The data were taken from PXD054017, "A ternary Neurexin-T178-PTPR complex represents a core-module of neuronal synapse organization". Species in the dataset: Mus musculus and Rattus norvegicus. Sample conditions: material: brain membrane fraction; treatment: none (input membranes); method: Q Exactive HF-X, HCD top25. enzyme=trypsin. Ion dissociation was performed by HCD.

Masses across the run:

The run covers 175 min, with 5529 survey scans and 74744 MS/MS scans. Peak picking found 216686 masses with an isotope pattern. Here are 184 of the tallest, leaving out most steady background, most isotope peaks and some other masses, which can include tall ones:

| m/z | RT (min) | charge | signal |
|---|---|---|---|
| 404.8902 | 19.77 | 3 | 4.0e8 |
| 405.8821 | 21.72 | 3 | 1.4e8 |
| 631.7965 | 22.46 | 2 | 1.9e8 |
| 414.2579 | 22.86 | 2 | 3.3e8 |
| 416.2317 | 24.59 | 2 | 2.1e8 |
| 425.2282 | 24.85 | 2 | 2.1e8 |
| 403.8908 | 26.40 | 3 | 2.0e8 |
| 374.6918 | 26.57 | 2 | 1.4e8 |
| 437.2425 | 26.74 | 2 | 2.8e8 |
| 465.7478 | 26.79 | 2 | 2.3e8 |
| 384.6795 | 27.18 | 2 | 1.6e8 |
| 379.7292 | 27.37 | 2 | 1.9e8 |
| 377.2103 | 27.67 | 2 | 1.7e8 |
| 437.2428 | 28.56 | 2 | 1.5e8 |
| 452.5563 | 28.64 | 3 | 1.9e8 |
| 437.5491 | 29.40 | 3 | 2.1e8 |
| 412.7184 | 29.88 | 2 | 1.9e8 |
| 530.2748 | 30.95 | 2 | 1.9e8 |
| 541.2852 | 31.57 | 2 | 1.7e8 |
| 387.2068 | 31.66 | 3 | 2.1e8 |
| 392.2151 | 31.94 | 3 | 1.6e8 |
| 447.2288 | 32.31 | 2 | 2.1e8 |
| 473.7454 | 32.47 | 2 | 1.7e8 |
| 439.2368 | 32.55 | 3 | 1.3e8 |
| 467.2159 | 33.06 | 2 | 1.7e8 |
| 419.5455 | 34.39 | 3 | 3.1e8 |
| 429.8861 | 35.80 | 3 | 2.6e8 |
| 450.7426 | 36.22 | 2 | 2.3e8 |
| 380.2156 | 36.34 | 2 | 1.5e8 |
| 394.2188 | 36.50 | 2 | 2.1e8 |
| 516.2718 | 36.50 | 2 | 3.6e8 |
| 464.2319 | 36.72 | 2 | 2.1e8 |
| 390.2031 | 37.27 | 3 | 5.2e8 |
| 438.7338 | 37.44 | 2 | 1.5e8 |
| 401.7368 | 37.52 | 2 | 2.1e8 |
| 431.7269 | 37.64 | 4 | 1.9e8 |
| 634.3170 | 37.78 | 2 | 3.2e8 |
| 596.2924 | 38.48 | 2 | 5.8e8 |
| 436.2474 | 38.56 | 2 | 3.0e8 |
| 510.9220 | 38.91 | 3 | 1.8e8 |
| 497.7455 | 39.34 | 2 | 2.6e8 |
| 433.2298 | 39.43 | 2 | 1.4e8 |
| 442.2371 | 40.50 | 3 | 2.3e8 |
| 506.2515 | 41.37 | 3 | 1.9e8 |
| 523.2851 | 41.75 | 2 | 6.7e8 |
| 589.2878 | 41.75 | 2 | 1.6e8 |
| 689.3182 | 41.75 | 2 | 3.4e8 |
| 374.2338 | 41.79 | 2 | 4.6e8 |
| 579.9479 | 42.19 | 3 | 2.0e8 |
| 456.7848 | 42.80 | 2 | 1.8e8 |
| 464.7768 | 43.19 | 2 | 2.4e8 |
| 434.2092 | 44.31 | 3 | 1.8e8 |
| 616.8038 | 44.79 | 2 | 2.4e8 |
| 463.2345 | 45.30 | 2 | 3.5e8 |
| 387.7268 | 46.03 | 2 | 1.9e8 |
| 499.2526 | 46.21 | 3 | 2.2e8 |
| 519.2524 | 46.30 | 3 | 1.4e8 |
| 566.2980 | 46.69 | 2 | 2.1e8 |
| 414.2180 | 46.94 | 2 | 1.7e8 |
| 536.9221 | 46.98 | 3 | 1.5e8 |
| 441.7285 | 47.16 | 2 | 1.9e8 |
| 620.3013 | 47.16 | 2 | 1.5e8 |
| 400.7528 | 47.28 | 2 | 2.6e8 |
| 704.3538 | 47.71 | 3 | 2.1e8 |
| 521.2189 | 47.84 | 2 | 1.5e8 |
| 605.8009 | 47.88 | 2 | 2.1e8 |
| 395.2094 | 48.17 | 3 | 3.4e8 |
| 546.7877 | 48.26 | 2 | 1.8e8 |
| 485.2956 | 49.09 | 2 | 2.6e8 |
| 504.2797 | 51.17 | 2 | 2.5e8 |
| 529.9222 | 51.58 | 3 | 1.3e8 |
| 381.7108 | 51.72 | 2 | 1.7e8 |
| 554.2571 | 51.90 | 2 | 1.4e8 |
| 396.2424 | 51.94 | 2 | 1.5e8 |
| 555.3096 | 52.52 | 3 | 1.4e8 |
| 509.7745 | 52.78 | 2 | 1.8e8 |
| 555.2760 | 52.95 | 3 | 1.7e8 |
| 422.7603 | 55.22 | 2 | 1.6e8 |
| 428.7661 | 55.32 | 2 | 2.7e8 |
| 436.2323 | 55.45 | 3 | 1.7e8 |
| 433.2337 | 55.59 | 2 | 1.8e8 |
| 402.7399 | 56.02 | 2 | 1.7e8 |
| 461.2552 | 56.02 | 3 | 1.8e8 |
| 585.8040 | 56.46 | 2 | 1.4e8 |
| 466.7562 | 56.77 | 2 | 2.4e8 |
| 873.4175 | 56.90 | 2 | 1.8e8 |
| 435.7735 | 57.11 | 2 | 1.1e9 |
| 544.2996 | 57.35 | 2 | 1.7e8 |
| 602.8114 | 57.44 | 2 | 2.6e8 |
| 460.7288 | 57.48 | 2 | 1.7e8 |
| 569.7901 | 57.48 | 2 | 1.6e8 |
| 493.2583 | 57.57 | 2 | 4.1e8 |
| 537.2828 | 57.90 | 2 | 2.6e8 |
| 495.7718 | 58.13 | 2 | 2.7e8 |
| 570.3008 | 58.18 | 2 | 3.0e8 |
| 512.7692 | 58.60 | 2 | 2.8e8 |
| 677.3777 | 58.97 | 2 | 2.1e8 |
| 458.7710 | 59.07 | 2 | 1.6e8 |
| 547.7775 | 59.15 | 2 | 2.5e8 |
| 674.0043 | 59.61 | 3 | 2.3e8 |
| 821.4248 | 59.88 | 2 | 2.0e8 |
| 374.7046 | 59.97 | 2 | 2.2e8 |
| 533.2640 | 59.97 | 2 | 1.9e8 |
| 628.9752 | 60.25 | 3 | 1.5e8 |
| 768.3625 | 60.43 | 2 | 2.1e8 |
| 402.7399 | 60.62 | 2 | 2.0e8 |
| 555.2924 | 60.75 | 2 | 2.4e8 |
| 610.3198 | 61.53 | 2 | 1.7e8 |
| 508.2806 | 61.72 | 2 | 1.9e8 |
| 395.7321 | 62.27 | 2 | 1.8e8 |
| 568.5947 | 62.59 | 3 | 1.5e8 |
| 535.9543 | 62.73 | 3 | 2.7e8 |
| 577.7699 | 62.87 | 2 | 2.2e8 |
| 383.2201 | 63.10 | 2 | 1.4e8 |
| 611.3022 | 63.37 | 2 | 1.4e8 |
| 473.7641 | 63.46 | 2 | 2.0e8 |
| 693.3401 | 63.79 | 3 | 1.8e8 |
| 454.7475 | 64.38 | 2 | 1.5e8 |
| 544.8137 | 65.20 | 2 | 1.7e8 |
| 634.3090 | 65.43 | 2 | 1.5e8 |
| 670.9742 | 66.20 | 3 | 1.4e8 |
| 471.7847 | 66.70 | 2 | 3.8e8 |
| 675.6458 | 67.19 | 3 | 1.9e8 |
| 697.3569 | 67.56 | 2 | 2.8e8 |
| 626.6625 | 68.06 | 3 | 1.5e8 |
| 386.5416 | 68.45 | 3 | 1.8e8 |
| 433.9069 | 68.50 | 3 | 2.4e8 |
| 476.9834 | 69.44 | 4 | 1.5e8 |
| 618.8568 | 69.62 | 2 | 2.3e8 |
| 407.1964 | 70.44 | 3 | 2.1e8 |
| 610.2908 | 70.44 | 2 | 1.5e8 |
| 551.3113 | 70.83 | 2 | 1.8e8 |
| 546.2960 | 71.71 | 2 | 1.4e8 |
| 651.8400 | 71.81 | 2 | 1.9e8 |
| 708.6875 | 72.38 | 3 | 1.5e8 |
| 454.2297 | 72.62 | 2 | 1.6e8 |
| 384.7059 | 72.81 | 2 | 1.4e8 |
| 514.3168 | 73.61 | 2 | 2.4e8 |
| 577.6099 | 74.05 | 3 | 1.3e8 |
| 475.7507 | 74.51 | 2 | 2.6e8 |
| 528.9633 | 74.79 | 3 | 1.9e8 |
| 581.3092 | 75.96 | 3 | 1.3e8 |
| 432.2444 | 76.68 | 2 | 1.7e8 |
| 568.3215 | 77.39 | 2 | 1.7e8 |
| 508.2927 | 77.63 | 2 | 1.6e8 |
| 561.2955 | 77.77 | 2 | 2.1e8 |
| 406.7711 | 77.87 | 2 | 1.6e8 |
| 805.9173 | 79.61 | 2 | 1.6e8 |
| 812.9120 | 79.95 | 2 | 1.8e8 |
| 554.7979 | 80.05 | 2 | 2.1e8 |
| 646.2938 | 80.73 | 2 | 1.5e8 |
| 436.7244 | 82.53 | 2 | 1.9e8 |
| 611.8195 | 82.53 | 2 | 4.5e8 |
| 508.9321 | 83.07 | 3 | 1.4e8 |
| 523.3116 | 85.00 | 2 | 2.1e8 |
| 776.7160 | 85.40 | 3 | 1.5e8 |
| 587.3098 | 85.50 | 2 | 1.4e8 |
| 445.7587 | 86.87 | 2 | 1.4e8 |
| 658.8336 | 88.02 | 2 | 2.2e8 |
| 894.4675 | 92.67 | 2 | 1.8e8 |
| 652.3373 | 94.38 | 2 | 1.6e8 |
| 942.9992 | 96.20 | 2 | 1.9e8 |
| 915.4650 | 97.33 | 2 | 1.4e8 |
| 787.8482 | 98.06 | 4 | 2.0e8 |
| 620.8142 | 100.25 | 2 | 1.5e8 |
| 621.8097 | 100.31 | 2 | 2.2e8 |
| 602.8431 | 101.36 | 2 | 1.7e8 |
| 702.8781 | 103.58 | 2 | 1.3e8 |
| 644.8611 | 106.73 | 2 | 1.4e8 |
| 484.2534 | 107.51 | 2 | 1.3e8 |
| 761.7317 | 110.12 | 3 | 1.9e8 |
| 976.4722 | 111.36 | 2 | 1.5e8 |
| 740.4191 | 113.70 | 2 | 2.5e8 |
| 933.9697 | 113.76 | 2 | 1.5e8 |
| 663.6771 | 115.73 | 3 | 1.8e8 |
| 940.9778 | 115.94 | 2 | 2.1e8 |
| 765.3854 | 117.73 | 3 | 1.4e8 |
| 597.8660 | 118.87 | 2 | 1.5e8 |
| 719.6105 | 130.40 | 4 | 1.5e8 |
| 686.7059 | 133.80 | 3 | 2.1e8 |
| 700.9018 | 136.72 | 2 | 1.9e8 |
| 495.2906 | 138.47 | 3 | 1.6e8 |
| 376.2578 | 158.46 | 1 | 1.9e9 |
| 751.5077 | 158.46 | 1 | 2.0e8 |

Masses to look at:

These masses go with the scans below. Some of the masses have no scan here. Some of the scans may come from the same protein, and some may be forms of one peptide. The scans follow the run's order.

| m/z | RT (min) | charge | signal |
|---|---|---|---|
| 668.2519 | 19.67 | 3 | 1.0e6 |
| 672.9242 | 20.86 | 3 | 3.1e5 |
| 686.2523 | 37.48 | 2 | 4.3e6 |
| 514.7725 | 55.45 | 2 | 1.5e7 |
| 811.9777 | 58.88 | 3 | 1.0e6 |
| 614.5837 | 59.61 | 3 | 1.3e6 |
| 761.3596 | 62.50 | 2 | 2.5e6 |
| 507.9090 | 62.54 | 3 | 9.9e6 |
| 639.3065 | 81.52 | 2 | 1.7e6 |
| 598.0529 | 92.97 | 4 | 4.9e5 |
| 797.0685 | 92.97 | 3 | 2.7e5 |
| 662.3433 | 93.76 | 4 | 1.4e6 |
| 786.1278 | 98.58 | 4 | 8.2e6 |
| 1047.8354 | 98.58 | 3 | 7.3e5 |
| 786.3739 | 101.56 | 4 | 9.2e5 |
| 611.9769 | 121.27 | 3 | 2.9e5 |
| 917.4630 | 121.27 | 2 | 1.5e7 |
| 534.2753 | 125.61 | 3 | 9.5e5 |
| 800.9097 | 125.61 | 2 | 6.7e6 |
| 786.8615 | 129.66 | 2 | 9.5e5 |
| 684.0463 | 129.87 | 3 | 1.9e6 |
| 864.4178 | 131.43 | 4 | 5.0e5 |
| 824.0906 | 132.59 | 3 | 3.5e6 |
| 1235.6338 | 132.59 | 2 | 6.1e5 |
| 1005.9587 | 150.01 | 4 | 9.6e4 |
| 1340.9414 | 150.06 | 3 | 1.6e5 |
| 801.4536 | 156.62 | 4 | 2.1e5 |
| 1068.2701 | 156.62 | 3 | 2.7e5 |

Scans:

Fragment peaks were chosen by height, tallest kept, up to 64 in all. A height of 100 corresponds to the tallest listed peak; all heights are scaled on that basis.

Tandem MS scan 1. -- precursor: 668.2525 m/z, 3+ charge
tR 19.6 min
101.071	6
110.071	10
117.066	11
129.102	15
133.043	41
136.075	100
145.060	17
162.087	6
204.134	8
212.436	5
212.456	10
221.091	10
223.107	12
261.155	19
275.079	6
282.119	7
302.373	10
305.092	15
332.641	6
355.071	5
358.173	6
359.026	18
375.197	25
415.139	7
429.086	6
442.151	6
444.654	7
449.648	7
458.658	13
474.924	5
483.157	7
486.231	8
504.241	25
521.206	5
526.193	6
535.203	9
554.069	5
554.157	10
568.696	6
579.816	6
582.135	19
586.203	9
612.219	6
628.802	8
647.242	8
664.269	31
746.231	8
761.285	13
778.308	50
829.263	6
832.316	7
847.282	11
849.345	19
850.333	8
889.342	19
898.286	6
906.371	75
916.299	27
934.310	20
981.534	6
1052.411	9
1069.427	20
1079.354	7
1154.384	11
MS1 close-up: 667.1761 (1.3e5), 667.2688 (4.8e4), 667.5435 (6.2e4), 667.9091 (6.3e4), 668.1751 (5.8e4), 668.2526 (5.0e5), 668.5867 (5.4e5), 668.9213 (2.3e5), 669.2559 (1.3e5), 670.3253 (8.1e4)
Ions assigned: y2+ (204.134), y3+ (261.155), y4+ (375.197), y5+ (504.241), y6+ (664.269), y6++ (332.641), y7+ (778.308), y8+ (849.345), y9+ (906.371), y10+ (1069.427), b2+ (145.060), b3+ (305.092), b6+ (586.203), b7+ (746.231), b8+ (847.282), b9+ (934.310), b11+ (1154.384), y1-H2O+ (129.102), y4-NH3+ (358.173), y5-H2O+ (486.231), y6-NH3+ (647.242), y7-NH3+ (761.285), y8-NH3+ (832.316), y9-NH3+ (889.342), y10-NH3+ (1052.411), b8-H2O+ (829.263), b8-H2O++ (415.139), b9-H2O+ (916.299), b9-H2O++ (458.658), b10-H2O+ (1079.354), b11-H2O++ (568.696), a2+ (117.066), internal-YG (221.091), internal-NC[Carbamidomethyl] (275.079), internal-SGH (282.119), internal-C[Carbamidomethyl]SGH (442.151), imm. H (110.071), imm. C(cam) (133.043), imm. Y (136.075)
Candidate peptides:
1. SGC[Carbamidomethyl]SGHC[Carbamidomethyl]TSYGANC[Carbamidomethyl]ENGGK | 0.99
Protein: Contactin-associated protein-like 2 (Cntnap2, Q9CPW0)

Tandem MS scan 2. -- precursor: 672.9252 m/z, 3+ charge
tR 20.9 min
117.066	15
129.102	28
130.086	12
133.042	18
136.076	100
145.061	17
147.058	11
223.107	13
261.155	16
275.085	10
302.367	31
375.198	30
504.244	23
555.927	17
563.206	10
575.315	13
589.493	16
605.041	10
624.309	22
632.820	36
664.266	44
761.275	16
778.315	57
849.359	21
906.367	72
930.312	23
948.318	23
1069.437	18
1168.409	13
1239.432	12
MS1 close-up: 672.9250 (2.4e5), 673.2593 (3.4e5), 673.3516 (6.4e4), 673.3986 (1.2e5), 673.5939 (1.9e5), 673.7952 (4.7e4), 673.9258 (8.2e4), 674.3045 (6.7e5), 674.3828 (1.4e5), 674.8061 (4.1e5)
Relative to scan 1, this peptide measures about 14.02 Da heavier. Recurring here: scan 1's y3+, y4+, y5+, y6+, y7+, y8+, y9+ and y10+. Shifted by that mass: that scan's b9+ to 948.318, b11+ to 1168.409.
Ions assigned: y3+ (261.155), y4+ (375.198), y5+ (504.244), y6+ (664.266), y7+ (778.315), y8+ (849.359), y9+ (906.367), y10+ (1069.437), b2+ (145.061), b9+ (948.318), b11+ (1168.409), b12+ (1239.432), y1-H2O+ (129.102), y1-NH3+ (130.086), y7-NH3+ (761.275), b9-H2O+ (930.312), a2+ (117.066), internal-NC[Carbamidomethyl] (275.085), imm. C(cam) (133.042), imm. Y (136.076)
Candidate peptides:
1. SGC[Propionamide]SGHC[Carbamidomethyl]TSYGANC[Carbamidomethyl]ENGGK | 0.65
2. another sequence or form | 0.35
Protein: Contactin-associated protein-like 2 (Cntnap2, Q9CPW0), if the peptide is right

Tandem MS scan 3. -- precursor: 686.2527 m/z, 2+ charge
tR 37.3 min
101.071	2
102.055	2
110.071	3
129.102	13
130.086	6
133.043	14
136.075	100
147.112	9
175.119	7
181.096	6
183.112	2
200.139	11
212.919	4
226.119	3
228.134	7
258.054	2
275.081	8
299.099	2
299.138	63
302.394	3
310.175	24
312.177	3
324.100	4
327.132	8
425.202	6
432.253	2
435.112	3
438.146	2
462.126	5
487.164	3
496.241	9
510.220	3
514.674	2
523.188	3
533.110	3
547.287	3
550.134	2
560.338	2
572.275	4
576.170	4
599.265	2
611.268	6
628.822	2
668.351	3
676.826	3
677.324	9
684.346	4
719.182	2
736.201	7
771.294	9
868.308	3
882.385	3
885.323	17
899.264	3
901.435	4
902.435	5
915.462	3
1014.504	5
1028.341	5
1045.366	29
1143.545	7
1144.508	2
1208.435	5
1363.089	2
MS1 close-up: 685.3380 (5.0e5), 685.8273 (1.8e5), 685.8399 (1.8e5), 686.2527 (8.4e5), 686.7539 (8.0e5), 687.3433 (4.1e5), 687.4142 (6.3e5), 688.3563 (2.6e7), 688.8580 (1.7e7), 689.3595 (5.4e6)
Ions assigned: y1+ (147.112), y2+ (310.175), y3+ (425.202), y4+ (496.241), y5+ (611.268), y6+ (771.294), y8+ (1045.366), y8++ (523.188), y9+ (1208.435), b2+ (327.132), b3+ (487.164), y1-H2O+ (129.102), y1-NH3+ (130.086), y7-NH3+ (868.308), y8-NH3+ (1028.341), y8-NH3++ (514.674), a2+ (299.138), internal-C[Carbamidomethyl]N (275.081), internal-YC[Carbamidomethyl] (324.100), internal-C[Carbamidomethyl]NC[Carbamidomethyl] (435.112), internal-YC[Carbamidomethyl]N (438.146), internal-C[Carbamidomethyl]DAD (462.126), internal-C[Carbamidomethyl]NC[Carbamidomethyl]D (550.134), imm. C(cam) (133.043), imm. Y (136.075)
Candidate peptides:
1. YYC[Carbamidomethyl]NC[Carbamidomethyl]DADYK | 0.99
Protein: Contactin-associated protein-like 2 (Cntnap2, Q9CPW0)

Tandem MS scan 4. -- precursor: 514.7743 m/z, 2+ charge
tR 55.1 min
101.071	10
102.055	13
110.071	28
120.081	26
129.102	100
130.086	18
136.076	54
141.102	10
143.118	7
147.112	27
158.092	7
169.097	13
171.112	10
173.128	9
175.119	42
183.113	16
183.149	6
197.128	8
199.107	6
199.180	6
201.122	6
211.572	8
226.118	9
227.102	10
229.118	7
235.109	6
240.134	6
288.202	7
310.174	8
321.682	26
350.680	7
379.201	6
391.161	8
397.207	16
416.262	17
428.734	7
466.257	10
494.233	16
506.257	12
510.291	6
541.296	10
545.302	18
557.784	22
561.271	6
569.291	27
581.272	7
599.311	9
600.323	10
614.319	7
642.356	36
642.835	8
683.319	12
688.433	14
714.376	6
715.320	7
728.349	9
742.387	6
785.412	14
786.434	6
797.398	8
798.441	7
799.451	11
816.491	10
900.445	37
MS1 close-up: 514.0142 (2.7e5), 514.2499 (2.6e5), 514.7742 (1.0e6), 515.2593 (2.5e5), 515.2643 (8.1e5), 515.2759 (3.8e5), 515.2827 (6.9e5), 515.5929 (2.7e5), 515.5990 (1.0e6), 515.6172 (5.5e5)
Ions assigned: y1+ (147.112), y2+ (310.174), y3+ (397.207), y4+ (510.291), y6+ (714.376), y7+ (785.412), y8+ (900.445), y1-H2O+ (129.102), y1-NH3+ (130.086), y3-H2O+ (379.201), b2-H2O+ (226.118), b2-NH3+ (227.102), b6-H2O+ (614.319), precursor-NH3++ (506.257), internal-DAGF (391.161), imm. F (120.081), imm. Y (136.076)
Candidate peptides:
1. KDAGFLSYK | 0.99
Protein: Contactin-associated protein-like 2 (Cntnap2, Q9CPW0)

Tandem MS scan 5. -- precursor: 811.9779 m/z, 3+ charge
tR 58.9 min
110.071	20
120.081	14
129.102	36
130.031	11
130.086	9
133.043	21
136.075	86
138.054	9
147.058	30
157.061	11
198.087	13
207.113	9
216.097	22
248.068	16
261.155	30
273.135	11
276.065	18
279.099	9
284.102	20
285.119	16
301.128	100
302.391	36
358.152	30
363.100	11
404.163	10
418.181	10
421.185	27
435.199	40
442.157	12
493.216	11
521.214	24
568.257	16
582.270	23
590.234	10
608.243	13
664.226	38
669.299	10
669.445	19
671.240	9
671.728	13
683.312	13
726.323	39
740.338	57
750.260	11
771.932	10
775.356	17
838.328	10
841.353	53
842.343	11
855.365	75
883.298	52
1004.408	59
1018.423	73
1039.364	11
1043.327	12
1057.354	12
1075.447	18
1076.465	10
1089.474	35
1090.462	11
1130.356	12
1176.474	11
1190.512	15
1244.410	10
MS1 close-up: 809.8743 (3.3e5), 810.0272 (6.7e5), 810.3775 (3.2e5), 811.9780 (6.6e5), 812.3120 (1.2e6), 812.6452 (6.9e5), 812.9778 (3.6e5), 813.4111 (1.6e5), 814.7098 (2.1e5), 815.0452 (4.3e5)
Ions assigned: no ion series assigned
Candidate peptides: no peptide assigned

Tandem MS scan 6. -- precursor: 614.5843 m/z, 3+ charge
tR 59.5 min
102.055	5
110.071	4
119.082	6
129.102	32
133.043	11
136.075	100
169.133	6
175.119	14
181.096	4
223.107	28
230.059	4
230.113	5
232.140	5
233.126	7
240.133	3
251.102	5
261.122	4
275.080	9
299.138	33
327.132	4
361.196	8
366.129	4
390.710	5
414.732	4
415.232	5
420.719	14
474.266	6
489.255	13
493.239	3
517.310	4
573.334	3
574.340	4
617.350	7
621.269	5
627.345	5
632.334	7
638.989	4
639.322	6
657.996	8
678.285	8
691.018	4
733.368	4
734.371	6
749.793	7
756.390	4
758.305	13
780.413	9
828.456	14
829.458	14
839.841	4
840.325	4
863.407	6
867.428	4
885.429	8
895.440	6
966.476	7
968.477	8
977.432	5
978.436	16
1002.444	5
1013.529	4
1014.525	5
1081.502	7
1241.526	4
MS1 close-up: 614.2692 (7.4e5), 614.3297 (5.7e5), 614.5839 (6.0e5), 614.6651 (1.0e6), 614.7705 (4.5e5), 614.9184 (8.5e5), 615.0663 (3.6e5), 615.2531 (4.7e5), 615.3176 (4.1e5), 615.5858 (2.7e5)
Against scan 3, the neutral mass is about 470.24 Da heavier. The peaks in common include that scan's b2+. Moved by the same mass: scan 3's y1+ to 617.350 (y4+ here), y2+ to 780.413 (y5+ here), y3+ to 895.440 (y6+ here), y4+ to 966.476 (y7+ here), y5+ to 1081.502 (y8+ here).
Ions assigned: y1+ (175.119), y2+ (361.196), y3+ (489.255), y4+ (617.350), y5+ (780.413), y5++ (390.710), y6+ (895.440), y7+ (966.476), y8+ (1081.502), y9+ (1241.526), y9++ (621.269), y10++ (678.285), y11++ (758.305), y12++ (839.841), b2+ (327.132), y11-NH3++ (749.793), a2+ (299.138), internal-C[Carbamidomethyl]N (275.080), imm. C(cam) (133.043), imm. Y (136.075)
Candidate peptides:
1. YYC[Carbamidomethyl]NC[Carbamidomethyl]DADYKQWR | 0.99
Protein: Contactin-associated protein-like 2 (Cntnap2, Q9CPW0)
Another precursor seems to contribute: SYDEC[Carbamidomethyl]VLEGR, charge 2, m/z 614.27; its peaks: y2+ (232.140), b2+ (251.102), b3+ (366.129), y4+ (474.266), y5+ (573.334), y6+ (733.368), y8+ (977.432)

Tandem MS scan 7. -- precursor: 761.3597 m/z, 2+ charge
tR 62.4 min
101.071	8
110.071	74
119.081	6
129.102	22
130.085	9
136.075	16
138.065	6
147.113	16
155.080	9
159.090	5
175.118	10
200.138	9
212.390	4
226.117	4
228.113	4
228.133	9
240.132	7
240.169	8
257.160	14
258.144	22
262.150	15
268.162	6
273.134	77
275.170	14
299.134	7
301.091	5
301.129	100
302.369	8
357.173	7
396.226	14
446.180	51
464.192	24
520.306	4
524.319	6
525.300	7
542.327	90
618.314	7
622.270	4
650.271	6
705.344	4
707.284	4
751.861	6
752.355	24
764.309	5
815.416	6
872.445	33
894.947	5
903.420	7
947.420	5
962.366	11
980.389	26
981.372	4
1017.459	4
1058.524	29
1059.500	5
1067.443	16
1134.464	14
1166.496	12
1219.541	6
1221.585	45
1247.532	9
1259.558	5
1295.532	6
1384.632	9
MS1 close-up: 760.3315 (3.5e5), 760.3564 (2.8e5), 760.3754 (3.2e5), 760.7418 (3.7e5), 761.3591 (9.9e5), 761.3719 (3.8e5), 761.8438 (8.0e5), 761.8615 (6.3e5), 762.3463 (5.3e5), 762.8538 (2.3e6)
Ions assigned: y1+ (147.113), y2+ (275.170), y5+ (542.327), y8+ (815.416), y9+ (872.445), y10+ (1058.524), y11+ (1221.585), y12+ (1384.632), b2+ (301.129), b3+ (464.192), b4+ (650.271), b5+ (707.284), b6+ (764.309), b8+ (980.389), b10+ (1134.464), b11+ (1247.532), y1-H2O+ (129.102), y1-NH3+ (130.085), y2-H2O+ (257.160), y2-NH3+ (258.144), y5-NH3+ (525.300), b3-H2O+ (446.180), b8-H2O+ (962.366), a2+ (273.134), a4+ (622.270), a11+ (1219.541), precursor-H2O++ (752.355), internal-PG (155.080), internal-PGI (268.162), internal-PGIQ (396.226), imm. Q (101.071), imm. H (110.071), imm. Y (136.075), imm. W (159.090)
Candidate peptides:
1. HYYWGGSEPGIQK | 0.99
Protein: Contactin-associated protein-like 2 (Cntnap2, Q9CPW0)

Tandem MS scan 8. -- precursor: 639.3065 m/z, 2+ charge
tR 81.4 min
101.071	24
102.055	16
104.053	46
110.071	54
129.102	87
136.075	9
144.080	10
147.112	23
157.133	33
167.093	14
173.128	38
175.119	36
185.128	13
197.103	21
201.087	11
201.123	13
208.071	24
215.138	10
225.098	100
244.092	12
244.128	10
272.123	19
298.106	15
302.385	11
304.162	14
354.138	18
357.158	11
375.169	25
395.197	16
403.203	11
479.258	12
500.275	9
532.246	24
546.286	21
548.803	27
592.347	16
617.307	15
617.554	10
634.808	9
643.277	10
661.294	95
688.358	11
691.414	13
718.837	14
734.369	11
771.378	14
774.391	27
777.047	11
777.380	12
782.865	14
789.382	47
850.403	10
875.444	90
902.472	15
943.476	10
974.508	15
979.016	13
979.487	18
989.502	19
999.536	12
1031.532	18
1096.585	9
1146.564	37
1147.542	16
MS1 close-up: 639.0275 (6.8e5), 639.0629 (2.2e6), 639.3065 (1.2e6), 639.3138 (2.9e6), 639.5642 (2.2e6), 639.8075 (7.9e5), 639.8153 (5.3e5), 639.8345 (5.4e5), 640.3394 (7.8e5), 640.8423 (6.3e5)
Ions assigned: y1+ (175.119), y2+ (304.162), y4+ (546.286), y6+ (774.391), y7+ (875.444), y8+ (974.508), y9+ (1031.532), y10+ (1146.564), b6+ (617.307), y8-NH3++ (479.258), internal-N[Deamidated]GV (272.123), imm. E (102.055), imm. M (104.053)
Candidate peptides:
1. MN[Deamidated]GVTLDLEER | 0.99
Protein: Contactin-associated protein-like 2 (Cntnap2, Q9CPW0)

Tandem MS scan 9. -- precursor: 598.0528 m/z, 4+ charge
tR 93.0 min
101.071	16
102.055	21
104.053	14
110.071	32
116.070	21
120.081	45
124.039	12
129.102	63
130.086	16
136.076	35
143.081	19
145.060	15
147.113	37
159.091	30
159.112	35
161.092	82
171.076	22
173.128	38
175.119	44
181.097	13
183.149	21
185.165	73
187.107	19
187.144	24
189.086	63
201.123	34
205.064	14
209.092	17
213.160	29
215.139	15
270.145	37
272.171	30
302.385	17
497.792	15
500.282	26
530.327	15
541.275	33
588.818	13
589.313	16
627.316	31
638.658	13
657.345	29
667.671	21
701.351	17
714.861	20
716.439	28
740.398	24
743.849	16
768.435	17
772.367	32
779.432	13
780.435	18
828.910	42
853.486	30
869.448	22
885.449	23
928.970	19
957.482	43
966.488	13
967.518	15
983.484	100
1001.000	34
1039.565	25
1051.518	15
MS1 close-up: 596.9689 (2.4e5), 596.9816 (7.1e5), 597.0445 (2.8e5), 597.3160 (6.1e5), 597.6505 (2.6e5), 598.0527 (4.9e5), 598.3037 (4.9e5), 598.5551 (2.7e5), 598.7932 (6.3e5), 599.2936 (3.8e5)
Ions assigned: y1+ (175.119), y4+ (530.327), y6+ (716.439), y7+ (853.486), y8+ (1039.565), y9++ (588.818), y10++ (657.345), y11++ (714.861), y12++ (772.367), y13++ (828.910), y14++ (885.449), y15++ (928.970), y16++ (957.482), y16+++ (638.658), y17++ (1001.000), y17+++ (667.671), y18++ (1051.518), y18+++ (701.351), b2+ (189.086), b2-H2O+ (171.076), b3-H2O+ (270.145), a2+ (161.092), internal-SG (145.060), internal-SV-CO (159.112), internal-VT-CO (173.128), internal-VL-CO (185.165), internal-SV (187.107), internal-VT (201.123), internal-VL (213.160), imm. E (102.055), imm. H (110.071), imm. W (159.091), y9++ iso1 (589.313)
Candidate peptides:
1. TSVTSGSLLDDHHWHSVLIER | 0.99
Protein: Contactin-associated protein-like 2 (Cntnap2, Q9CPW0)

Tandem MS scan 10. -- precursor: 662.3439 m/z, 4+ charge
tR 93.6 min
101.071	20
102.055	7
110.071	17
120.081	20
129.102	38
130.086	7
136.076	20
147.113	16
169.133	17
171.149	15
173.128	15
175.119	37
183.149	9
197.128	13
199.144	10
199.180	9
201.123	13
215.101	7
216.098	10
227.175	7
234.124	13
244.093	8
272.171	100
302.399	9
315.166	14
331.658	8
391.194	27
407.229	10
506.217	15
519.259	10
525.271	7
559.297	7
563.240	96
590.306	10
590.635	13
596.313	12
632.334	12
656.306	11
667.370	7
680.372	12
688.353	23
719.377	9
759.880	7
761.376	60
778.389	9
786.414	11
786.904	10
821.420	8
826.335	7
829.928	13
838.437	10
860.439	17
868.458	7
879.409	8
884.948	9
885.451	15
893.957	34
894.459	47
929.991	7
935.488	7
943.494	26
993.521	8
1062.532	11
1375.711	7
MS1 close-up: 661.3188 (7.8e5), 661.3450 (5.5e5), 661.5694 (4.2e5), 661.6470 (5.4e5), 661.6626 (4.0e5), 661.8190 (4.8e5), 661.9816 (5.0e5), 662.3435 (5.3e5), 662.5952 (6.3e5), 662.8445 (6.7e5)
Ions assigned: y1+ (175.119), y3+ (391.194), y4+ (506.217), y5+ (563.240), y6++ (331.658), y7+ (761.376), y8+ (860.439), b3+ (315.166), b5+ (519.259), b6+ (632.334), b7+ (719.377), b12+ (1375.711), b12++ (688.353), b14++ (786.414), b15++ (829.928), b16++ (893.957), b16+++ (596.313), b17++ (943.494), b15-NH3++ (821.420), b16-H2O++ (884.948), b16-NH3++ (885.451), internal-PV-CO (169.133), internal-VV-CO (171.149), internal-LS-CO (173.128), internal-PV (197.128), internal-VV (199.144), internal-LS (201.123), internal-SQ (216.098), internal-DAG (244.093), imm. Q (101.071), imm. H (110.071), imm. F (120.081), imm. Y (136.076), b14++ iso1 (786.904), b16++ iso1 (894.459)
Candidate peptides:
1. KDAGFLSYKDHLPVSQVVVGDTDR | 0.99
Protein: Contactin-associated protein-like 2 (Cntnap2, Q9CPW0)

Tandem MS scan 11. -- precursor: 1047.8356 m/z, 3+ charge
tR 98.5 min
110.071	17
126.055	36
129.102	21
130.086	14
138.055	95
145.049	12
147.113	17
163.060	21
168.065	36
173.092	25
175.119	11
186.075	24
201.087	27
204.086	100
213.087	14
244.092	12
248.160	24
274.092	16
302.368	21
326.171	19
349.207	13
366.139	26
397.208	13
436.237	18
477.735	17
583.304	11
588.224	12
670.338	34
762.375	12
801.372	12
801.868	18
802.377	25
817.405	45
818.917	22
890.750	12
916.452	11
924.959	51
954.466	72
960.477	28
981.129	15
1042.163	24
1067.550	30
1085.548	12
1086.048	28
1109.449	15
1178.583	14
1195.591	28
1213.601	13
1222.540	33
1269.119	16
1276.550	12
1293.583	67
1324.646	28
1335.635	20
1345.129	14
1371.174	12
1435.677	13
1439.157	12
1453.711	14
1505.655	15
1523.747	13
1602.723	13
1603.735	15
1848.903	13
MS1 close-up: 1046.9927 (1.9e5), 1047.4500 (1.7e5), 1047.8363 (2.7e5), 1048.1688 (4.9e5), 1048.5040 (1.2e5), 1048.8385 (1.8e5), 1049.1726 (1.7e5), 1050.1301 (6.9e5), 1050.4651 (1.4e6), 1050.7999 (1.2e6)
Ions assigned: y1+ (147.113), y2+ (248.160), y3+ (349.207), y4+ (436.237), y5+ (583.304), y6+ (670.338), y7+ (817.405), y8+ (954.466), y8++ (477.735), y9+ (1067.550), y10+ (1195.591), y11+ (1324.646), y13+ (1523.747), y13++ (762.375), y14++ (818.917), y16+ (1848.903), y16++ (924.959), y17++ (960.477), y19++ (1085.548), y21++ (1213.601), y26+++ (981.129), b2+ (201.087), b6+ (588.224), b10+ (1109.449), b11+ (1222.540), b12+ (1293.583), b14+ (1505.655), y1-H2O+ (129.102), y1-NH3+ (130.086), y10-NH3+ (1178.583), y12-NH3+ (1435.677), y16-NH3++ (916.452), y22-NH3++ (1269.119), b12-NH3+ (1276.550), b24-NH3++ (1345.129), b26-NH3++ (1439.157), a2+ (173.092), precursor-NH3+++ (1042.163), internal-PD (213.087), internal-EN (244.092), internal-PDL (326.171), internal-LAPD (397.208), imm. H (110.071), y19++ iso1 (1086.048)
Candidate peptides:
1. AENSADQQQHLAPDLAQEQIHFSFSTTK | 0.99
Protein: Contactin-associated protein-like 2 (Cntnap2, Q9CPW0)

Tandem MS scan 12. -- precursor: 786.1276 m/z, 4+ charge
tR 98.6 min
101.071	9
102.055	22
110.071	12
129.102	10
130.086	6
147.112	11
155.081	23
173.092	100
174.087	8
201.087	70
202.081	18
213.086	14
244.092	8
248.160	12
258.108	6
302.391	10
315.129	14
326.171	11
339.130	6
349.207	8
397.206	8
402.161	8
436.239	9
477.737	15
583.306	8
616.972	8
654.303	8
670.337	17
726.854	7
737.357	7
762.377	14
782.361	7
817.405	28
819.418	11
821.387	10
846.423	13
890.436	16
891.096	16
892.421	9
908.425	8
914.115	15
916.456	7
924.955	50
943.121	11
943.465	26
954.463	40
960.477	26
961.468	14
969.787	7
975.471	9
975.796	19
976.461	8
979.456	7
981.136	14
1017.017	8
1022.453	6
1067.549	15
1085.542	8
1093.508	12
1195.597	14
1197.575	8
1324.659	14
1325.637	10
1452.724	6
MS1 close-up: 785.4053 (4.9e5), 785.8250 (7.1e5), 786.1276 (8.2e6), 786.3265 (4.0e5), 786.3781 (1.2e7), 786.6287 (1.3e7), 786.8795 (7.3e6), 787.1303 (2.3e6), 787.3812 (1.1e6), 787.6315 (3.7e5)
Same neutral mass as scan 11, in a different charge state and at about the same time. Recurring here: scan 11's y9+, y10+, y11+, y13++, y16++, y17++, y19++ and y26+++.
Ions assigned: y1+ (147.112), y2+ (248.160), y3+ (349.207), y4+ (436.239), y5+ (583.306), y6+ (670.337), y7+ (817.405), y8+ (954.463), y8++ (477.737), y9+ (1067.549), y10+ (1195.597), y11+ (1324.659), y12+ (1452.724), y12++ (726.854), y13++ (762.377), y16++ (924.955), y16+++ (616.972), y17++ (960.477), y18++ (1017.017), y19++ (1085.542), y23+++ (890.436), y24+++ (914.115), y25+++ (943.121), y26+++ (981.136), b2+ (201.087), b3+ (315.129), b4+ (402.161), y1-H2O+ (129.102), y1-NH3+ (130.086), a2+ (173.092), internal-NS-CO (174.087), internal-NS (202.081), internal-PD (213.086), internal-EN (244.092), internal-QE (258.108), internal-PDL (326.171), internal-LAPD (397.206), internal-PDLAQE (654.303), imm. Q (101.071), imm. E (102.055), imm. H (110.071), y25+++ iso1 (943.465)
Candidate peptides:
1. AENSADQQQHLAPDLAQEQIHFSFSTTK | 0.99
Protein: Contactin-associated protein-like 2 (Cntnap2, Q9CPW0)

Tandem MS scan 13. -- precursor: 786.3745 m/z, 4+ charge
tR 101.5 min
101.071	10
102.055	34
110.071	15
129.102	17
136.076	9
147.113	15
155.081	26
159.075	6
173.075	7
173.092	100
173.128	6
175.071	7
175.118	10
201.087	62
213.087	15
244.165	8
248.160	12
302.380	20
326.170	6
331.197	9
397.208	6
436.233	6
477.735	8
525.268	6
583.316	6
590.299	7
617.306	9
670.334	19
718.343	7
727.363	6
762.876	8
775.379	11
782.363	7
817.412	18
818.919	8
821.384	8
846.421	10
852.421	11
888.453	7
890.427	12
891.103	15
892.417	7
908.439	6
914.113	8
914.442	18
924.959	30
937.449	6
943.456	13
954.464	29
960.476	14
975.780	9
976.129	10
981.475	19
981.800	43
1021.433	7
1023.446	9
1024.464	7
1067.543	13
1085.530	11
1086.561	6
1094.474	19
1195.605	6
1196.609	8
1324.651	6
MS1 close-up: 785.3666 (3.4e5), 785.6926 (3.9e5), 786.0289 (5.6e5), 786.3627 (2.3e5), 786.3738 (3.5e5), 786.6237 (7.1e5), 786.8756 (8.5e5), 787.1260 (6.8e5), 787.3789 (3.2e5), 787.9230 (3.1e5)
Ions assigned: y1+ (147.113), y2+ (248.160), y4+ (436.233), y5+ (583.316), y6+ (670.334), y7+ (817.412), y8+ (954.464), y8++ (477.735), y9+ (1067.543), y10+ (1195.605), y11+ (1324.651), y14++ (818.919), y16++ (924.959), y17++ (960.476), y23+++ (890.427), y24+++ (914.113), y26+++ (981.475), b2+ (201.087), y1-H2O+ (129.102), y3-H2O+ (331.197), y8-NH3+ (937.449), y9-H2O++ (525.268), y12-NH3++ (718.343), a2+ (173.092), internal-SA (159.075), internal-PD (213.087), internal-PDL (326.170), internal-LAPD (397.208), imm. Q (101.071), imm. E (102.055), imm. H (110.071), y24+++ iso1 (914.442), y26+++ iso1 (981.800), y10+ iso1 (1196.609)
Candidate peptides:
1. AEN[Deamidated]SADQQQHLAPDLAQEQIHFSFSTTK | 0.50
2. AENSADQ[Deamidated]QQHLAPDLAQEQIHFSFSTTK | 0.15
3. AENSADQQ[Deamidated]QHLAPDLAQEQIHFSFSTTK | 0.15
4. AENSADQQQ[Deamidated]HLAPDLAQEQIHFSFSTTK | 0.15
Protein: Contactin-associated protein-like 2 (Cntnap2, Q9CPW0)

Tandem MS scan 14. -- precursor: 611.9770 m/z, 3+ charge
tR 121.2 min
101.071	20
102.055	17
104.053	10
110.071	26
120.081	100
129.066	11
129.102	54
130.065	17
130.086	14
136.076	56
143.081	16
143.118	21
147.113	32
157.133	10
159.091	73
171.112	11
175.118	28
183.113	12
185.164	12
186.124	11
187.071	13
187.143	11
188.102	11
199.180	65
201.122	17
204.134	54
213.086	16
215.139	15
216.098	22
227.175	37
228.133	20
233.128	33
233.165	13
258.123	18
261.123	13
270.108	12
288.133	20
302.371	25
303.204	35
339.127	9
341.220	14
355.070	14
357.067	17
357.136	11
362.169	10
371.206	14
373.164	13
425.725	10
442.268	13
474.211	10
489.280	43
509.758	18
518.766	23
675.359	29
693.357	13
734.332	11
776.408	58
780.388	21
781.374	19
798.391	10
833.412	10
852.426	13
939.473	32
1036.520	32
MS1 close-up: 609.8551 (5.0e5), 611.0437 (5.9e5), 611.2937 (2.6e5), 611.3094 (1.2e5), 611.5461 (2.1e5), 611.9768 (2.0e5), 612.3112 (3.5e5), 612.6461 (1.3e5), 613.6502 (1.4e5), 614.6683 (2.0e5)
Ions assigned: y1+ (147.113), y2+ (204.134), y3+ (303.204), y4+ (489.280), y5+ (675.359), y6+ (776.408), y7+ (939.473), y8+ (1036.520), y8++ (518.766), b2+ (227.175), b3+ (341.220), b4+ (442.268), b8+ (798.391), y1-H2O+ (129.102), y1-NH3+ (130.086), y2-H2O+ (186.124), y8-H2O++ (509.758), b7-H2O+ (693.357), b8-H2O+ (780.388), b8-NH3+ (781.374), a2+ (199.180), internal-NT-CO (188.102), internal-PD (213.086), internal-NT (216.098), internal-LN (228.133), internal-PY-CO (233.128), internal-PY (261.123), internal-PDG (270.108), internal-TW (288.133), internal-PDGS (357.136), internal-PYT (362.169), internal-WW (373.164), internal-TWW (474.211), internal-PYTWW (734.332), imm. Y (136.076), imm. W (159.091)
Candidate peptides:
1. LLNTPDGSPYTWWVGK | 0.99
Protein: Contactin-associated protein-like 2 (Cntnap2, Q9CPW0)

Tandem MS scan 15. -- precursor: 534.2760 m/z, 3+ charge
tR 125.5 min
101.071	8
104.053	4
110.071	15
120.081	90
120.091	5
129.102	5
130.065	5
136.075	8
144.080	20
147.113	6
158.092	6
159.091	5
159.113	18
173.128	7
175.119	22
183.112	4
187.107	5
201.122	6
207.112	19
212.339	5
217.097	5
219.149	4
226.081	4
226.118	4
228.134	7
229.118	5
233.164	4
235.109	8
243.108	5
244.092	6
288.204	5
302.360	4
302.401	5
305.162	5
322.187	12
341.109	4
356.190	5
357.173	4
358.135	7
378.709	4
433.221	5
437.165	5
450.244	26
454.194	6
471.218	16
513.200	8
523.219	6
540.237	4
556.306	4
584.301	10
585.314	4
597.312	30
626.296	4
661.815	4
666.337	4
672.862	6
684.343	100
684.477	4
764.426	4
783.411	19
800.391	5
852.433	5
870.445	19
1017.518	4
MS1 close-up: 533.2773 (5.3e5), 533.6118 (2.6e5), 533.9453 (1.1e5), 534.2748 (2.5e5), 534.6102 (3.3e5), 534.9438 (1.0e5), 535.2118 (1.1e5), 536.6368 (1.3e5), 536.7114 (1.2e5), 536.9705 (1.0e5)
Ions assigned: y1+ (175.119), y2+ (322.187), y3+ (450.244), y4+ (597.312), y5+ (684.343), y6+ (783.411), y7+ (870.445), y8+ (1017.518), b2+ (228.134), b3+ (356.190), b4+ (471.218), b5+ (584.301), y1-NH3+ (158.092), y2-NH3+ (305.162), y3-NH3+ (433.221), y5-H2O+ (666.337), y7-H2O+ (852.433), b4-NH3+ (454.194), b7-H2O+ (800.391), a5+ (556.306), internal-SV-CO (159.113), internal-SV (187.107), internal-DL-CO (201.122), internal-FS-CO (207.112), internal-FS-H2O (217.097), internal-DL (229.118), internal-FS (235.109), internal-NQ (243.108), internal-QD (244.092), internal-QDL (357.173), internal-NQD (358.135), imm. Q (101.071), imm. F (120.081), b5+ iso1 (585.314)
Candidate peptides:
1. LNQDLFSVSFQFR | 0.99
Protein: Contactin-associated protein-like 2 (Cntnap2, Q9CPW0)

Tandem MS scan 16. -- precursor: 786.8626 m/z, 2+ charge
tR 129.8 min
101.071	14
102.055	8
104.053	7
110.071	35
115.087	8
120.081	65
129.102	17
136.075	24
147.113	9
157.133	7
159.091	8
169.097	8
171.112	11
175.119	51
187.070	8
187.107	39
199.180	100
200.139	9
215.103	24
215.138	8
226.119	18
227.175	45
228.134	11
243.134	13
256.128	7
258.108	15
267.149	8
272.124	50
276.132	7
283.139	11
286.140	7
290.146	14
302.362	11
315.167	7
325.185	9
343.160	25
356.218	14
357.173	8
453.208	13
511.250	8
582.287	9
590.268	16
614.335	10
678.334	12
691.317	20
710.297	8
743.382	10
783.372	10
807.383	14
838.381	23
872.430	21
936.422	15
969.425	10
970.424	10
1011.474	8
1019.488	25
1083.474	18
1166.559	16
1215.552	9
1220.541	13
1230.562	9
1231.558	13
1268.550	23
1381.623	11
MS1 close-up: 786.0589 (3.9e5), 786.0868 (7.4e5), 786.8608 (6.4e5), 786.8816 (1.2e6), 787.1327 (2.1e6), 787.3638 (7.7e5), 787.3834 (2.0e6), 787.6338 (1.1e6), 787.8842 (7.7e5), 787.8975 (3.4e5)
Ions assigned: y1+ (175.119), y5+ (678.334), y6+ (807.383), y7+ (936.422), y8+ (1083.474), y9+ (1230.562), b2+ (215.103), b3+ (272.124), b4+ (343.160), y5-CH4SO+ (614.335), y6-CH4SO+ (743.382), y7-CH4SO+ (872.430), y8-CH4SO+ (1019.488), y9-CH4SO+ (1166.559), a2+ (187.107), a4+ (315.167), internal-VGA (228.134), internal-GAF (276.132), imm. E (102.055), imm. M (104.053), imm. F (120.081), imm. W (159.091), y9+ iso1 (1231.558)
Candidate peptides:
1. DVGAFFEEGM[Oxidation]WLR | 0.99
Protein: Contactin-associated protein-like 2 (Cntnap2, Q9CPW0)

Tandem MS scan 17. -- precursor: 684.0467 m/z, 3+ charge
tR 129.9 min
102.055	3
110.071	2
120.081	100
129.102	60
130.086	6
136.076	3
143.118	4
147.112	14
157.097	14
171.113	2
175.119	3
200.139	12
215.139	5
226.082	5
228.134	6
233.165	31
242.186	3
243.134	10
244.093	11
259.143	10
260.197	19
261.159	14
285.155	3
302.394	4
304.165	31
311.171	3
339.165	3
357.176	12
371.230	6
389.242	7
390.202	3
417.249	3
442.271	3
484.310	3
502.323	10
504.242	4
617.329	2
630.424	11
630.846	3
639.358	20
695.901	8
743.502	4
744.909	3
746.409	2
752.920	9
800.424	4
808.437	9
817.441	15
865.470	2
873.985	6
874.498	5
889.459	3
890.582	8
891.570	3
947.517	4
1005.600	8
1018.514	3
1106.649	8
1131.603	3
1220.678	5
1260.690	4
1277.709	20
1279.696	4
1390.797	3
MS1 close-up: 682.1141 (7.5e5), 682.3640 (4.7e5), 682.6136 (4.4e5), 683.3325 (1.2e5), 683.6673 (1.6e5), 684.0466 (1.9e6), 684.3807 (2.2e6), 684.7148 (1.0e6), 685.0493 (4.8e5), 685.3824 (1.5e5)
Ions assigned: y1+ (147.112), y2+ (260.197), y3+ (389.242), y4+ (502.323), y5+ (630.424), y6+ (743.502), y8+ (1005.600), y9+ (1106.649), y10+ (1220.678), y11+ (1277.709), y11++ (639.358), y12+ (1390.797), y12++ (695.901), y13++ (752.920), y14++ (817.441), y15++ (873.985), y16++ (947.517), b2+ (157.097), b3+ (304.165), b4+ (417.249), y1-NH3+ (130.086), y2-H2O+ (242.186), y3-H2O+ (371.230), y4-H2O+ (484.310), y11-NH3+ (1260.690), y11-NH3++ (630.846), y14-H2O++ (808.437), y15-NH3++ (865.470), a2+ (129.102), internal-LG-CO (143.118), internal-LG (171.113), internal-NL-CO (200.139), internal-LE-CO (215.139), internal-EN-H2O (226.082), internal-NL (228.134), internal-FL-CO (233.165), internal-LE (243.134), internal-EN (244.093), internal-FL (261.159), internal-NLG (285.155), internal-LEN-H2O (339.165), internal-LEN (357.176), internal-FLE (390.202), internal-FLEN (504.242), imm. E (102.055), imm. F (120.081), y15++ iso1 (874.498)
Candidate peptides:
1. GVFLENLGNTDFIKLELK | 0.99
Protein: Contactin-associated protein-like 2 (Cntnap2, Q9CPW0)

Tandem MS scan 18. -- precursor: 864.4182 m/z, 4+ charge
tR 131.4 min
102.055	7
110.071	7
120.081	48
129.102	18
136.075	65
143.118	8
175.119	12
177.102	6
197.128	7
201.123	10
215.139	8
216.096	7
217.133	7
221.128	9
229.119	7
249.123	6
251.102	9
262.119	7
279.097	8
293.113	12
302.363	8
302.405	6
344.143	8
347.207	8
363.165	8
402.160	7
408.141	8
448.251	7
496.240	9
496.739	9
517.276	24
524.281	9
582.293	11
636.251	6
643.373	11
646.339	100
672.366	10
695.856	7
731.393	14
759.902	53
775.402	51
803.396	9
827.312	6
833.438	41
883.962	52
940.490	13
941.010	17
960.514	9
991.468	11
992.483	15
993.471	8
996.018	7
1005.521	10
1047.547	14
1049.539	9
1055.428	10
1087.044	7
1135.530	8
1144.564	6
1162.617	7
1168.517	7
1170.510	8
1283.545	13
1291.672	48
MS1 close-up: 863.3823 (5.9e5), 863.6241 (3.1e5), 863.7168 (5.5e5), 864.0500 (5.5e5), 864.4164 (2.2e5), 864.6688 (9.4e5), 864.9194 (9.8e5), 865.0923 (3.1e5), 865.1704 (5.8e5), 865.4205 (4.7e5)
Ions assigned: y7+ (775.402), y9+ (960.514), y10+ (1047.547), y10++ (524.281), y12+ (1291.672), y12++ (646.339), y14++ (731.393), y15++ (759.902), y16++ (833.438), y17++ (883.962), y18++ (940.490), b2+ (216.096), b4+ (402.160), b7+ (827.312), b9+ (1055.428), b10+ (1168.517), b11+ (1283.545), y1-H2O+ (129.102), y19-H2O++ (996.018), internal-IT-H2O (197.128), internal-LD-CO (201.123), internal-IT (215.139), internal-TF-CO (221.128), internal-LD (229.119), internal-TF (249.123), internal-DY-CO (251.102), internal-FGG (262.119), internal-DY (279.097), internal-YE (293.113), internal-DLD (344.143), internal-TFGG (363.165), internal-DYE (408.141), internal-PFSGK (517.276), imm. E (102.055), imm. F (120.081), imm. Y (136.075)
Candidate peptides:
1. TNGEFDYLDLDYEITFGGIPFSGKPSSSNRK | 0.99
Protein: Contactin-associated protein-like 2 (Cntnap2, Q9CPW0)
Another precursor seems to contribute: YLEVQYDC[Carbamidomethyl]VPYIFVC[Carbamidomethyl]PGTLQK, charge 3, m/z 864.76; its peaks: y6+ (643.373), y7+ (803.396), y9+ (1049.539), y10+ (1162.617), b9+ (1170.510)

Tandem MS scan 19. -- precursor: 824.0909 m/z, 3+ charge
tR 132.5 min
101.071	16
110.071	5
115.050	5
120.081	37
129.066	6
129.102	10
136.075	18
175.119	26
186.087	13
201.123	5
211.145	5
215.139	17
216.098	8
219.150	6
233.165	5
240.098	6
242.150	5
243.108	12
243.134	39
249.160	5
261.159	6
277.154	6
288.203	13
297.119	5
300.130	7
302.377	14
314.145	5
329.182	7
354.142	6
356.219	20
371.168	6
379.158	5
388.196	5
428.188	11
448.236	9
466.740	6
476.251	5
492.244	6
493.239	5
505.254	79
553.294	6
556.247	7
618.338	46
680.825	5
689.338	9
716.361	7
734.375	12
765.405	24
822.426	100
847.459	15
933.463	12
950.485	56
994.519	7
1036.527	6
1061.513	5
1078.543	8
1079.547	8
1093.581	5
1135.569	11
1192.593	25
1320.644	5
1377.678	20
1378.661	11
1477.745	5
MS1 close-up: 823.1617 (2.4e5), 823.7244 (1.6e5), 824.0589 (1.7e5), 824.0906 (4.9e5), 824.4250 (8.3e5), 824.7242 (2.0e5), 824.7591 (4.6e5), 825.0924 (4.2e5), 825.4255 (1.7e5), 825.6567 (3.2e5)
Ions assigned: y1+ (175.119), y2+ (288.203), y3+ (448.236), y4+ (505.254), y5+ (618.338), y6+ (765.405), y7+ (822.426), y8+ (950.485), y9+ (1078.543), y10+ (1135.569), y11+ (1192.593), y13+ (1320.644), y14+ (1377.678), y14++ (689.338), b2+ (243.134), b3+ (356.219), b6+ (734.375), b7+ (847.459), b8+ (994.519), b9+ (1093.581), y8-NH3+ (933.463), y9-NH3+ (1061.513), y14-NH3++ (680.825), b6-H2O+ (716.361), a2+ (215.139), internal-GG (115.050), internal-GA (129.066), internal-GQ (186.087), internal-SQ (216.098), internal-LF-CO (233.165), internal-QL (242.150), internal-GGQ (243.108), internal-LY-CO (249.160), internal-LF (261.159), internal-LY (277.154), internal-GQQ (314.145), internal-SQL (329.182), internal-GGQQ (371.168), internal-YSQ (379.158), internal-SQLF (476.251), internal-LYSQ (492.244), imm. Q (101.071), imm. F (120.081), imm. Y (136.075), y9+ iso1 (1079.547), y14+ iso1 (1378.661)
Candidate peptides:
1. LELYSQLFVGGAGGQQGFLGC[Carbamidomethyl]IR | 0.99
Protein: Contactin-associated protein-like 2 (Cntnap2, Q9CPW0)

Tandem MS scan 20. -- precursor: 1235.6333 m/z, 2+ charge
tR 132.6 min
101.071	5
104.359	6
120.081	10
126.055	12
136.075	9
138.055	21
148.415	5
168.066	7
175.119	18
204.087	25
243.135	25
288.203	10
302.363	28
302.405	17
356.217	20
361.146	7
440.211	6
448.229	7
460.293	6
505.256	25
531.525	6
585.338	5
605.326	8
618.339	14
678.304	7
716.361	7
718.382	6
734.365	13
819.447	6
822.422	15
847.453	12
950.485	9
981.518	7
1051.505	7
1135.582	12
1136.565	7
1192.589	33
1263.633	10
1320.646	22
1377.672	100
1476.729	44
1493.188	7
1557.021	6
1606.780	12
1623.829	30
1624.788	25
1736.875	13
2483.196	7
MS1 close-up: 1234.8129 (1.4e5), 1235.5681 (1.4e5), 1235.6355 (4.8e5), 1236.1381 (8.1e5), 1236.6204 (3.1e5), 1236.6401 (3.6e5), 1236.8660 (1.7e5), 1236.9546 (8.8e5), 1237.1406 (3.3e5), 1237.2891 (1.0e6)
Same neutral mass as scan 19, at another charge and at about the same time. The peaks in common include that scan's y4+, y5+, y7+, y8+, y10+, y11+, y13+ and y14+.
Ions assigned: y1+ (175.119), y2+ (288.203), y3+ (448.229), y4+ (505.256), y5+ (618.339), y7+ (822.422), y8+ (950.485), y10+ (1135.582), y11+ (1192.589), y12+ (1263.633), y13+ (1320.646), y14+ (1377.672), y15+ (1476.729), y16+ (1623.829), y17+ (1736.875), b2+ (243.135), b3+ (356.217), b6+ (734.365), b7+ (847.453), y16-NH3+ (1606.780), b6-H2O+ (716.361), imm. Q (101.071), imm. F (120.081), imm. Y (136.075)
Candidate peptides:
1. LELYSQLFVGGAGGQQGFLGC[Carbamidomethyl]IR | 0.99
Protein: Contactin-associated protein-like 2 (Cntnap2, Q9CPW0)

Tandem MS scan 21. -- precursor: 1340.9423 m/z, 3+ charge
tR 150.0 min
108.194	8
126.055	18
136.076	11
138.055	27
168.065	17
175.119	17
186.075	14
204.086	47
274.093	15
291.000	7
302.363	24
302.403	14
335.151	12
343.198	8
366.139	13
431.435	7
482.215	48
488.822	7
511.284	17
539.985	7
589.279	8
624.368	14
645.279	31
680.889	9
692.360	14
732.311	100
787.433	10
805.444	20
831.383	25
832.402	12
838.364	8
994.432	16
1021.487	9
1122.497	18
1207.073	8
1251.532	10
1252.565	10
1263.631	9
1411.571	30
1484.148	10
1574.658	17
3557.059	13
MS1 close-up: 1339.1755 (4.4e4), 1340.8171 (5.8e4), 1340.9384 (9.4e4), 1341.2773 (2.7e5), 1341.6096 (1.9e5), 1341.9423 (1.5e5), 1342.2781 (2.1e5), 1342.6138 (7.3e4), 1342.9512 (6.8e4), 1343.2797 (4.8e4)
Ions assigned: y1+ (175.119), y2+ (335.151), y3+ (482.215), y4+ (645.279), y5+ (732.311), y6+ (831.383), y7+ (994.432), y8+ (1122.497), y9+ (1251.532), y10+ (1411.571), y11+ (1574.658), b6+ (692.360), b7+ (805.444), b7-H2O+ (787.433), internal-TQL (343.198), imm. Y (136.076)
Candidate peptides:
1. YSVTQLIYSASMDQISAITSSAEYC[Carbamidomethyl]EQYVSYFC[Carbamidomethyl]R | 0.90
Protein: Contactin-associated protein-like 2 (Cntnap2, Q9CPW0)

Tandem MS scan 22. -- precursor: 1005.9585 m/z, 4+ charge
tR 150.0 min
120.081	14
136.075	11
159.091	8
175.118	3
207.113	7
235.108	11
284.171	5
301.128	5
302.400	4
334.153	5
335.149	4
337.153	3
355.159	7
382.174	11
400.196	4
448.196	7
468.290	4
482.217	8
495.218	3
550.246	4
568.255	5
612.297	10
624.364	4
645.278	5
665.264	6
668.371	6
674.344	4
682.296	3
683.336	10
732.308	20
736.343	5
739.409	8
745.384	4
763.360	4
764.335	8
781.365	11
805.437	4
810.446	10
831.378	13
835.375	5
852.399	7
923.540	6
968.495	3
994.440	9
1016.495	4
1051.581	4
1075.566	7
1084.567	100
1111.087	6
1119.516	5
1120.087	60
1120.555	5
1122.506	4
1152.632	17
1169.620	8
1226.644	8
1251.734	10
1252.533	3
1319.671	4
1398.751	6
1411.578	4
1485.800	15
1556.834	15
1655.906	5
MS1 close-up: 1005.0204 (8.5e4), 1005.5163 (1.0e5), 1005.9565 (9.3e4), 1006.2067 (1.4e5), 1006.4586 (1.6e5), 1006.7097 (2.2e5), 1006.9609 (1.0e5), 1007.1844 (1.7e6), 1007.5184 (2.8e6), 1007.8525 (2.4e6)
Same neutral mass as scan 21, in a different charge state and at about the same time. Shared peaks include that scan's y2+, y3+, y4+, y5+, y6+, y7+, y8+ and y10+.
Ions assigned: y1+ (175.118), y2+ (335.149), y3+ (482.217), y4+ (645.278), y5+ (732.308), y6+ (831.378), y7+ (994.440), y8+ (1122.506), y10+ (1411.578), b7+ (805.437), b8+ (968.495), b6-H2O+ (674.344), imm. F (120.081), imm. Y (136.075)
Candidate peptides:
1. YSVTQLIYSASMDQISAITSSAEYC[Carbamidomethyl]EQYVSYFC[Carbamidomethyl]R | 0.90
Protein: Contactin-associated protein-like 2 (Cntnap2, Q9CPW0)

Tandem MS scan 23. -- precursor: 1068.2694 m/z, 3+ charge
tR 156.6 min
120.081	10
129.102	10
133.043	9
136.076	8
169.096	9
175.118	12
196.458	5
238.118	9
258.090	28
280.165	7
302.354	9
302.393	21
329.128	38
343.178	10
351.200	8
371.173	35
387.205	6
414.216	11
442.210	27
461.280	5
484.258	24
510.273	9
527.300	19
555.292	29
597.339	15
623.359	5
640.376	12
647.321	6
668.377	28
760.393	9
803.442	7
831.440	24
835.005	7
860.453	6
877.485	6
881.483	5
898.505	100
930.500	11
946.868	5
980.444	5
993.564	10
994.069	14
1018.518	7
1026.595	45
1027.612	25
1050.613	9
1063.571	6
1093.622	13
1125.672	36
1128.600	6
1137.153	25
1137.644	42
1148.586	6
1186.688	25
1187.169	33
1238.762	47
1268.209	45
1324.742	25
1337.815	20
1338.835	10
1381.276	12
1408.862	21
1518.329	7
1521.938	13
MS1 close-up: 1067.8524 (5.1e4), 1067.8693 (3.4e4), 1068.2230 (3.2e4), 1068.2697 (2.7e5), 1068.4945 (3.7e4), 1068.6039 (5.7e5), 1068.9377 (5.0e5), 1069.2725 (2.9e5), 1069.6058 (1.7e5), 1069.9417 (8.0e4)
Ions assigned: y1+ (175.118), y8+ (898.505), y9+ (1026.595), y10+ (1125.672), y11+ (1238.762), y12+ (1337.815), y13+ (1408.862), y14+ (1521.938), y15++ (835.005), y18++ (993.564), y20++ (1093.622), y21++ (1137.153), y22++ (1186.688), y23++ (1268.209), y24++ (1324.742), y25++ (1381.276), b2+ (169.096), b3+ (329.128), b4+ (442.210), b5+ (555.292), b6+ (668.377), b7+ (831.440), b8+ (930.500), y8-NH3+ (881.483), a4+ (414.216), a5+ (527.300), a6+ (640.376), a7+ (803.442), internal-PC[Carbamidomethyl] (258.090), internal-PC[Carbamidomethyl]I (371.173), internal-C[Carbamidomethyl]IL (387.205), internal-PC[Carbamidomethyl]IL (484.258), internal-PC[Carbamidomethyl]ILL (597.339), internal-PC[Carbamidomethyl]ILLY (760.393), imm. F (120.081), imm. C(cam) (133.043), imm. Y (136.076), y18++ iso1 (994.069), y9+ iso1 (1027.612), y21++ iso1 (1137.644), y12+ iso1 (1338.835)
Candidate peptides:
1. APC[Carbamidomethyl]ILLYVSSLTTDFLAVLVKPTGNLQIR | 0.99
Protein: Contactin-associated protein-like 2 (Cntnap2, Q9CPW0)

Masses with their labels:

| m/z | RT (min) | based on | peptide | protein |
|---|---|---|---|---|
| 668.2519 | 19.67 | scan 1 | SGC[Carbamidomethyl]SGHC[Carbamidomethyl]TSYGANC[Carbamidomethyl]ENGGK | Cntnap2 |
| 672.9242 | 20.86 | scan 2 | SGC[Propionamide]SGHC[Carbamidomethyl]TSYGANC[Carbamidomethyl]ENGGK (uncertain) | Cntnap2, if the peptide is right |
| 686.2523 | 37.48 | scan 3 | YYC[Carbamidomethyl]NC[Carbamidomethyl]DADYK | Cntnap2 |
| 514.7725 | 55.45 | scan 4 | KDAGFLSYK | Cntnap2 |
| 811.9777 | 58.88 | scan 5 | unlabelled | - |
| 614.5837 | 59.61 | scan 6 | YYC[Carbamidomethyl]NC[Carbamidomethyl]DADYKQWR | Cntnap2 |
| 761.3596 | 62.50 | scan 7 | HYYWGGSEPGIQK | Cntnap2 |
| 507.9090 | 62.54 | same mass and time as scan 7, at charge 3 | HYYWGGSEPGIQK | Cntnap2 |
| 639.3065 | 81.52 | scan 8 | MN[Deamidated]GVTLDLEER | Cntnap2 |
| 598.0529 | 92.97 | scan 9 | TSVTSGSLLDDHHWHSVLIER | Cntnap2 |
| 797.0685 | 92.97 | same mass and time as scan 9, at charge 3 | TSVTSGSLLDDHHWHSVLIER | Cntnap2 |
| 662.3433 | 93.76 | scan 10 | KDAGFLSYKDHLPVSQVVVGDTDR | Cntnap2 |
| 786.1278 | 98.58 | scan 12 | AENSADQQQHLAPDLAQEQIHFSFSTTK | Cntnap2 |
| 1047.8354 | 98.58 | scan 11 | AENSADQQQHLAPDLAQEQIHFSFSTTK | Cntnap2 |
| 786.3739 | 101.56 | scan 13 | AEN[Deamidated]SADQQQHLAPDLAQEQIHFSFSTTK (site uncertain) | Cntnap2 |
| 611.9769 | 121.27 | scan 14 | LLNTPDGSPYTWWVGK | Cntnap2 |
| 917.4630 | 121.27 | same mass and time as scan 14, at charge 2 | LLNTPDGSPYTWWVGK | Cntnap2 |
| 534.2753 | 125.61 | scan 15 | LNQDLFSVSFQFR | Cntnap2 |
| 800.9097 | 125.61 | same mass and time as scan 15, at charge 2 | LNQDLFSVSFQFR | Cntnap2 |
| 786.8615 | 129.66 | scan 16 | DVGAFFEEGM[Oxidation]WLR | Cntnap2 |
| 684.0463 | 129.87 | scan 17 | GVFLENLGNTDFIKLELK | Cntnap2 |
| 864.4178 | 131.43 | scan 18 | TNGEFDYLDLDYEITFGGIPFSGKPSSSNRK | Cntnap2 |
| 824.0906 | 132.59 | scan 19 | LELYSQLFVGGAGGQQGFLGC[Carbamidomethyl]IR | Cntnap2 |
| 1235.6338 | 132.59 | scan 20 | LELYSQLFVGGAGGQQGFLGC[Carbamidomethyl]IR | Cntnap2 |
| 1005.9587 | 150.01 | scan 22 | YSVTQLIYSASMDQISAITSSAEYC[Carbamidomethyl]EQYVSYFC[Carbamidomethyl]R | Cntnap2 |
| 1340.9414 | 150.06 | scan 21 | YSVTQLIYSASMDQISAITSSAEYC[Carbamidomethyl]EQYVSYFC[Carbamidomethyl]R | Cntnap2 |
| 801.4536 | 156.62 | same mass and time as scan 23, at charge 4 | APC[Carbamidomethyl]ILLYVSSLTTDFLAVLVKPTGNLQIR | Cntnap2 |
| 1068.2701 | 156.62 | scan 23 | APC[Carbamidomethyl]ILLYVSSLTTDFLAVLVKPTGNLQIR | Cntnap2 |

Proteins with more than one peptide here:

- Scans 1, 3, 4, 6, 7, 8, 9, 10, 11, 12, 13, 14, 15, 16, 17, 18, 19, 20, 21, 22 and 23: 17 peptides of Contactin-associated protein-like 2 (Cntnap2, Q9CPW0). These scans cover residues 263-283, 301-331, 390-402, 658-691, 695-710, 715-727, 741-777, 834-851, 916-938, 942-952, 961-979, 1004-1016 and 1033-1089 of its 1332 residues. Scan 2 may belong here too.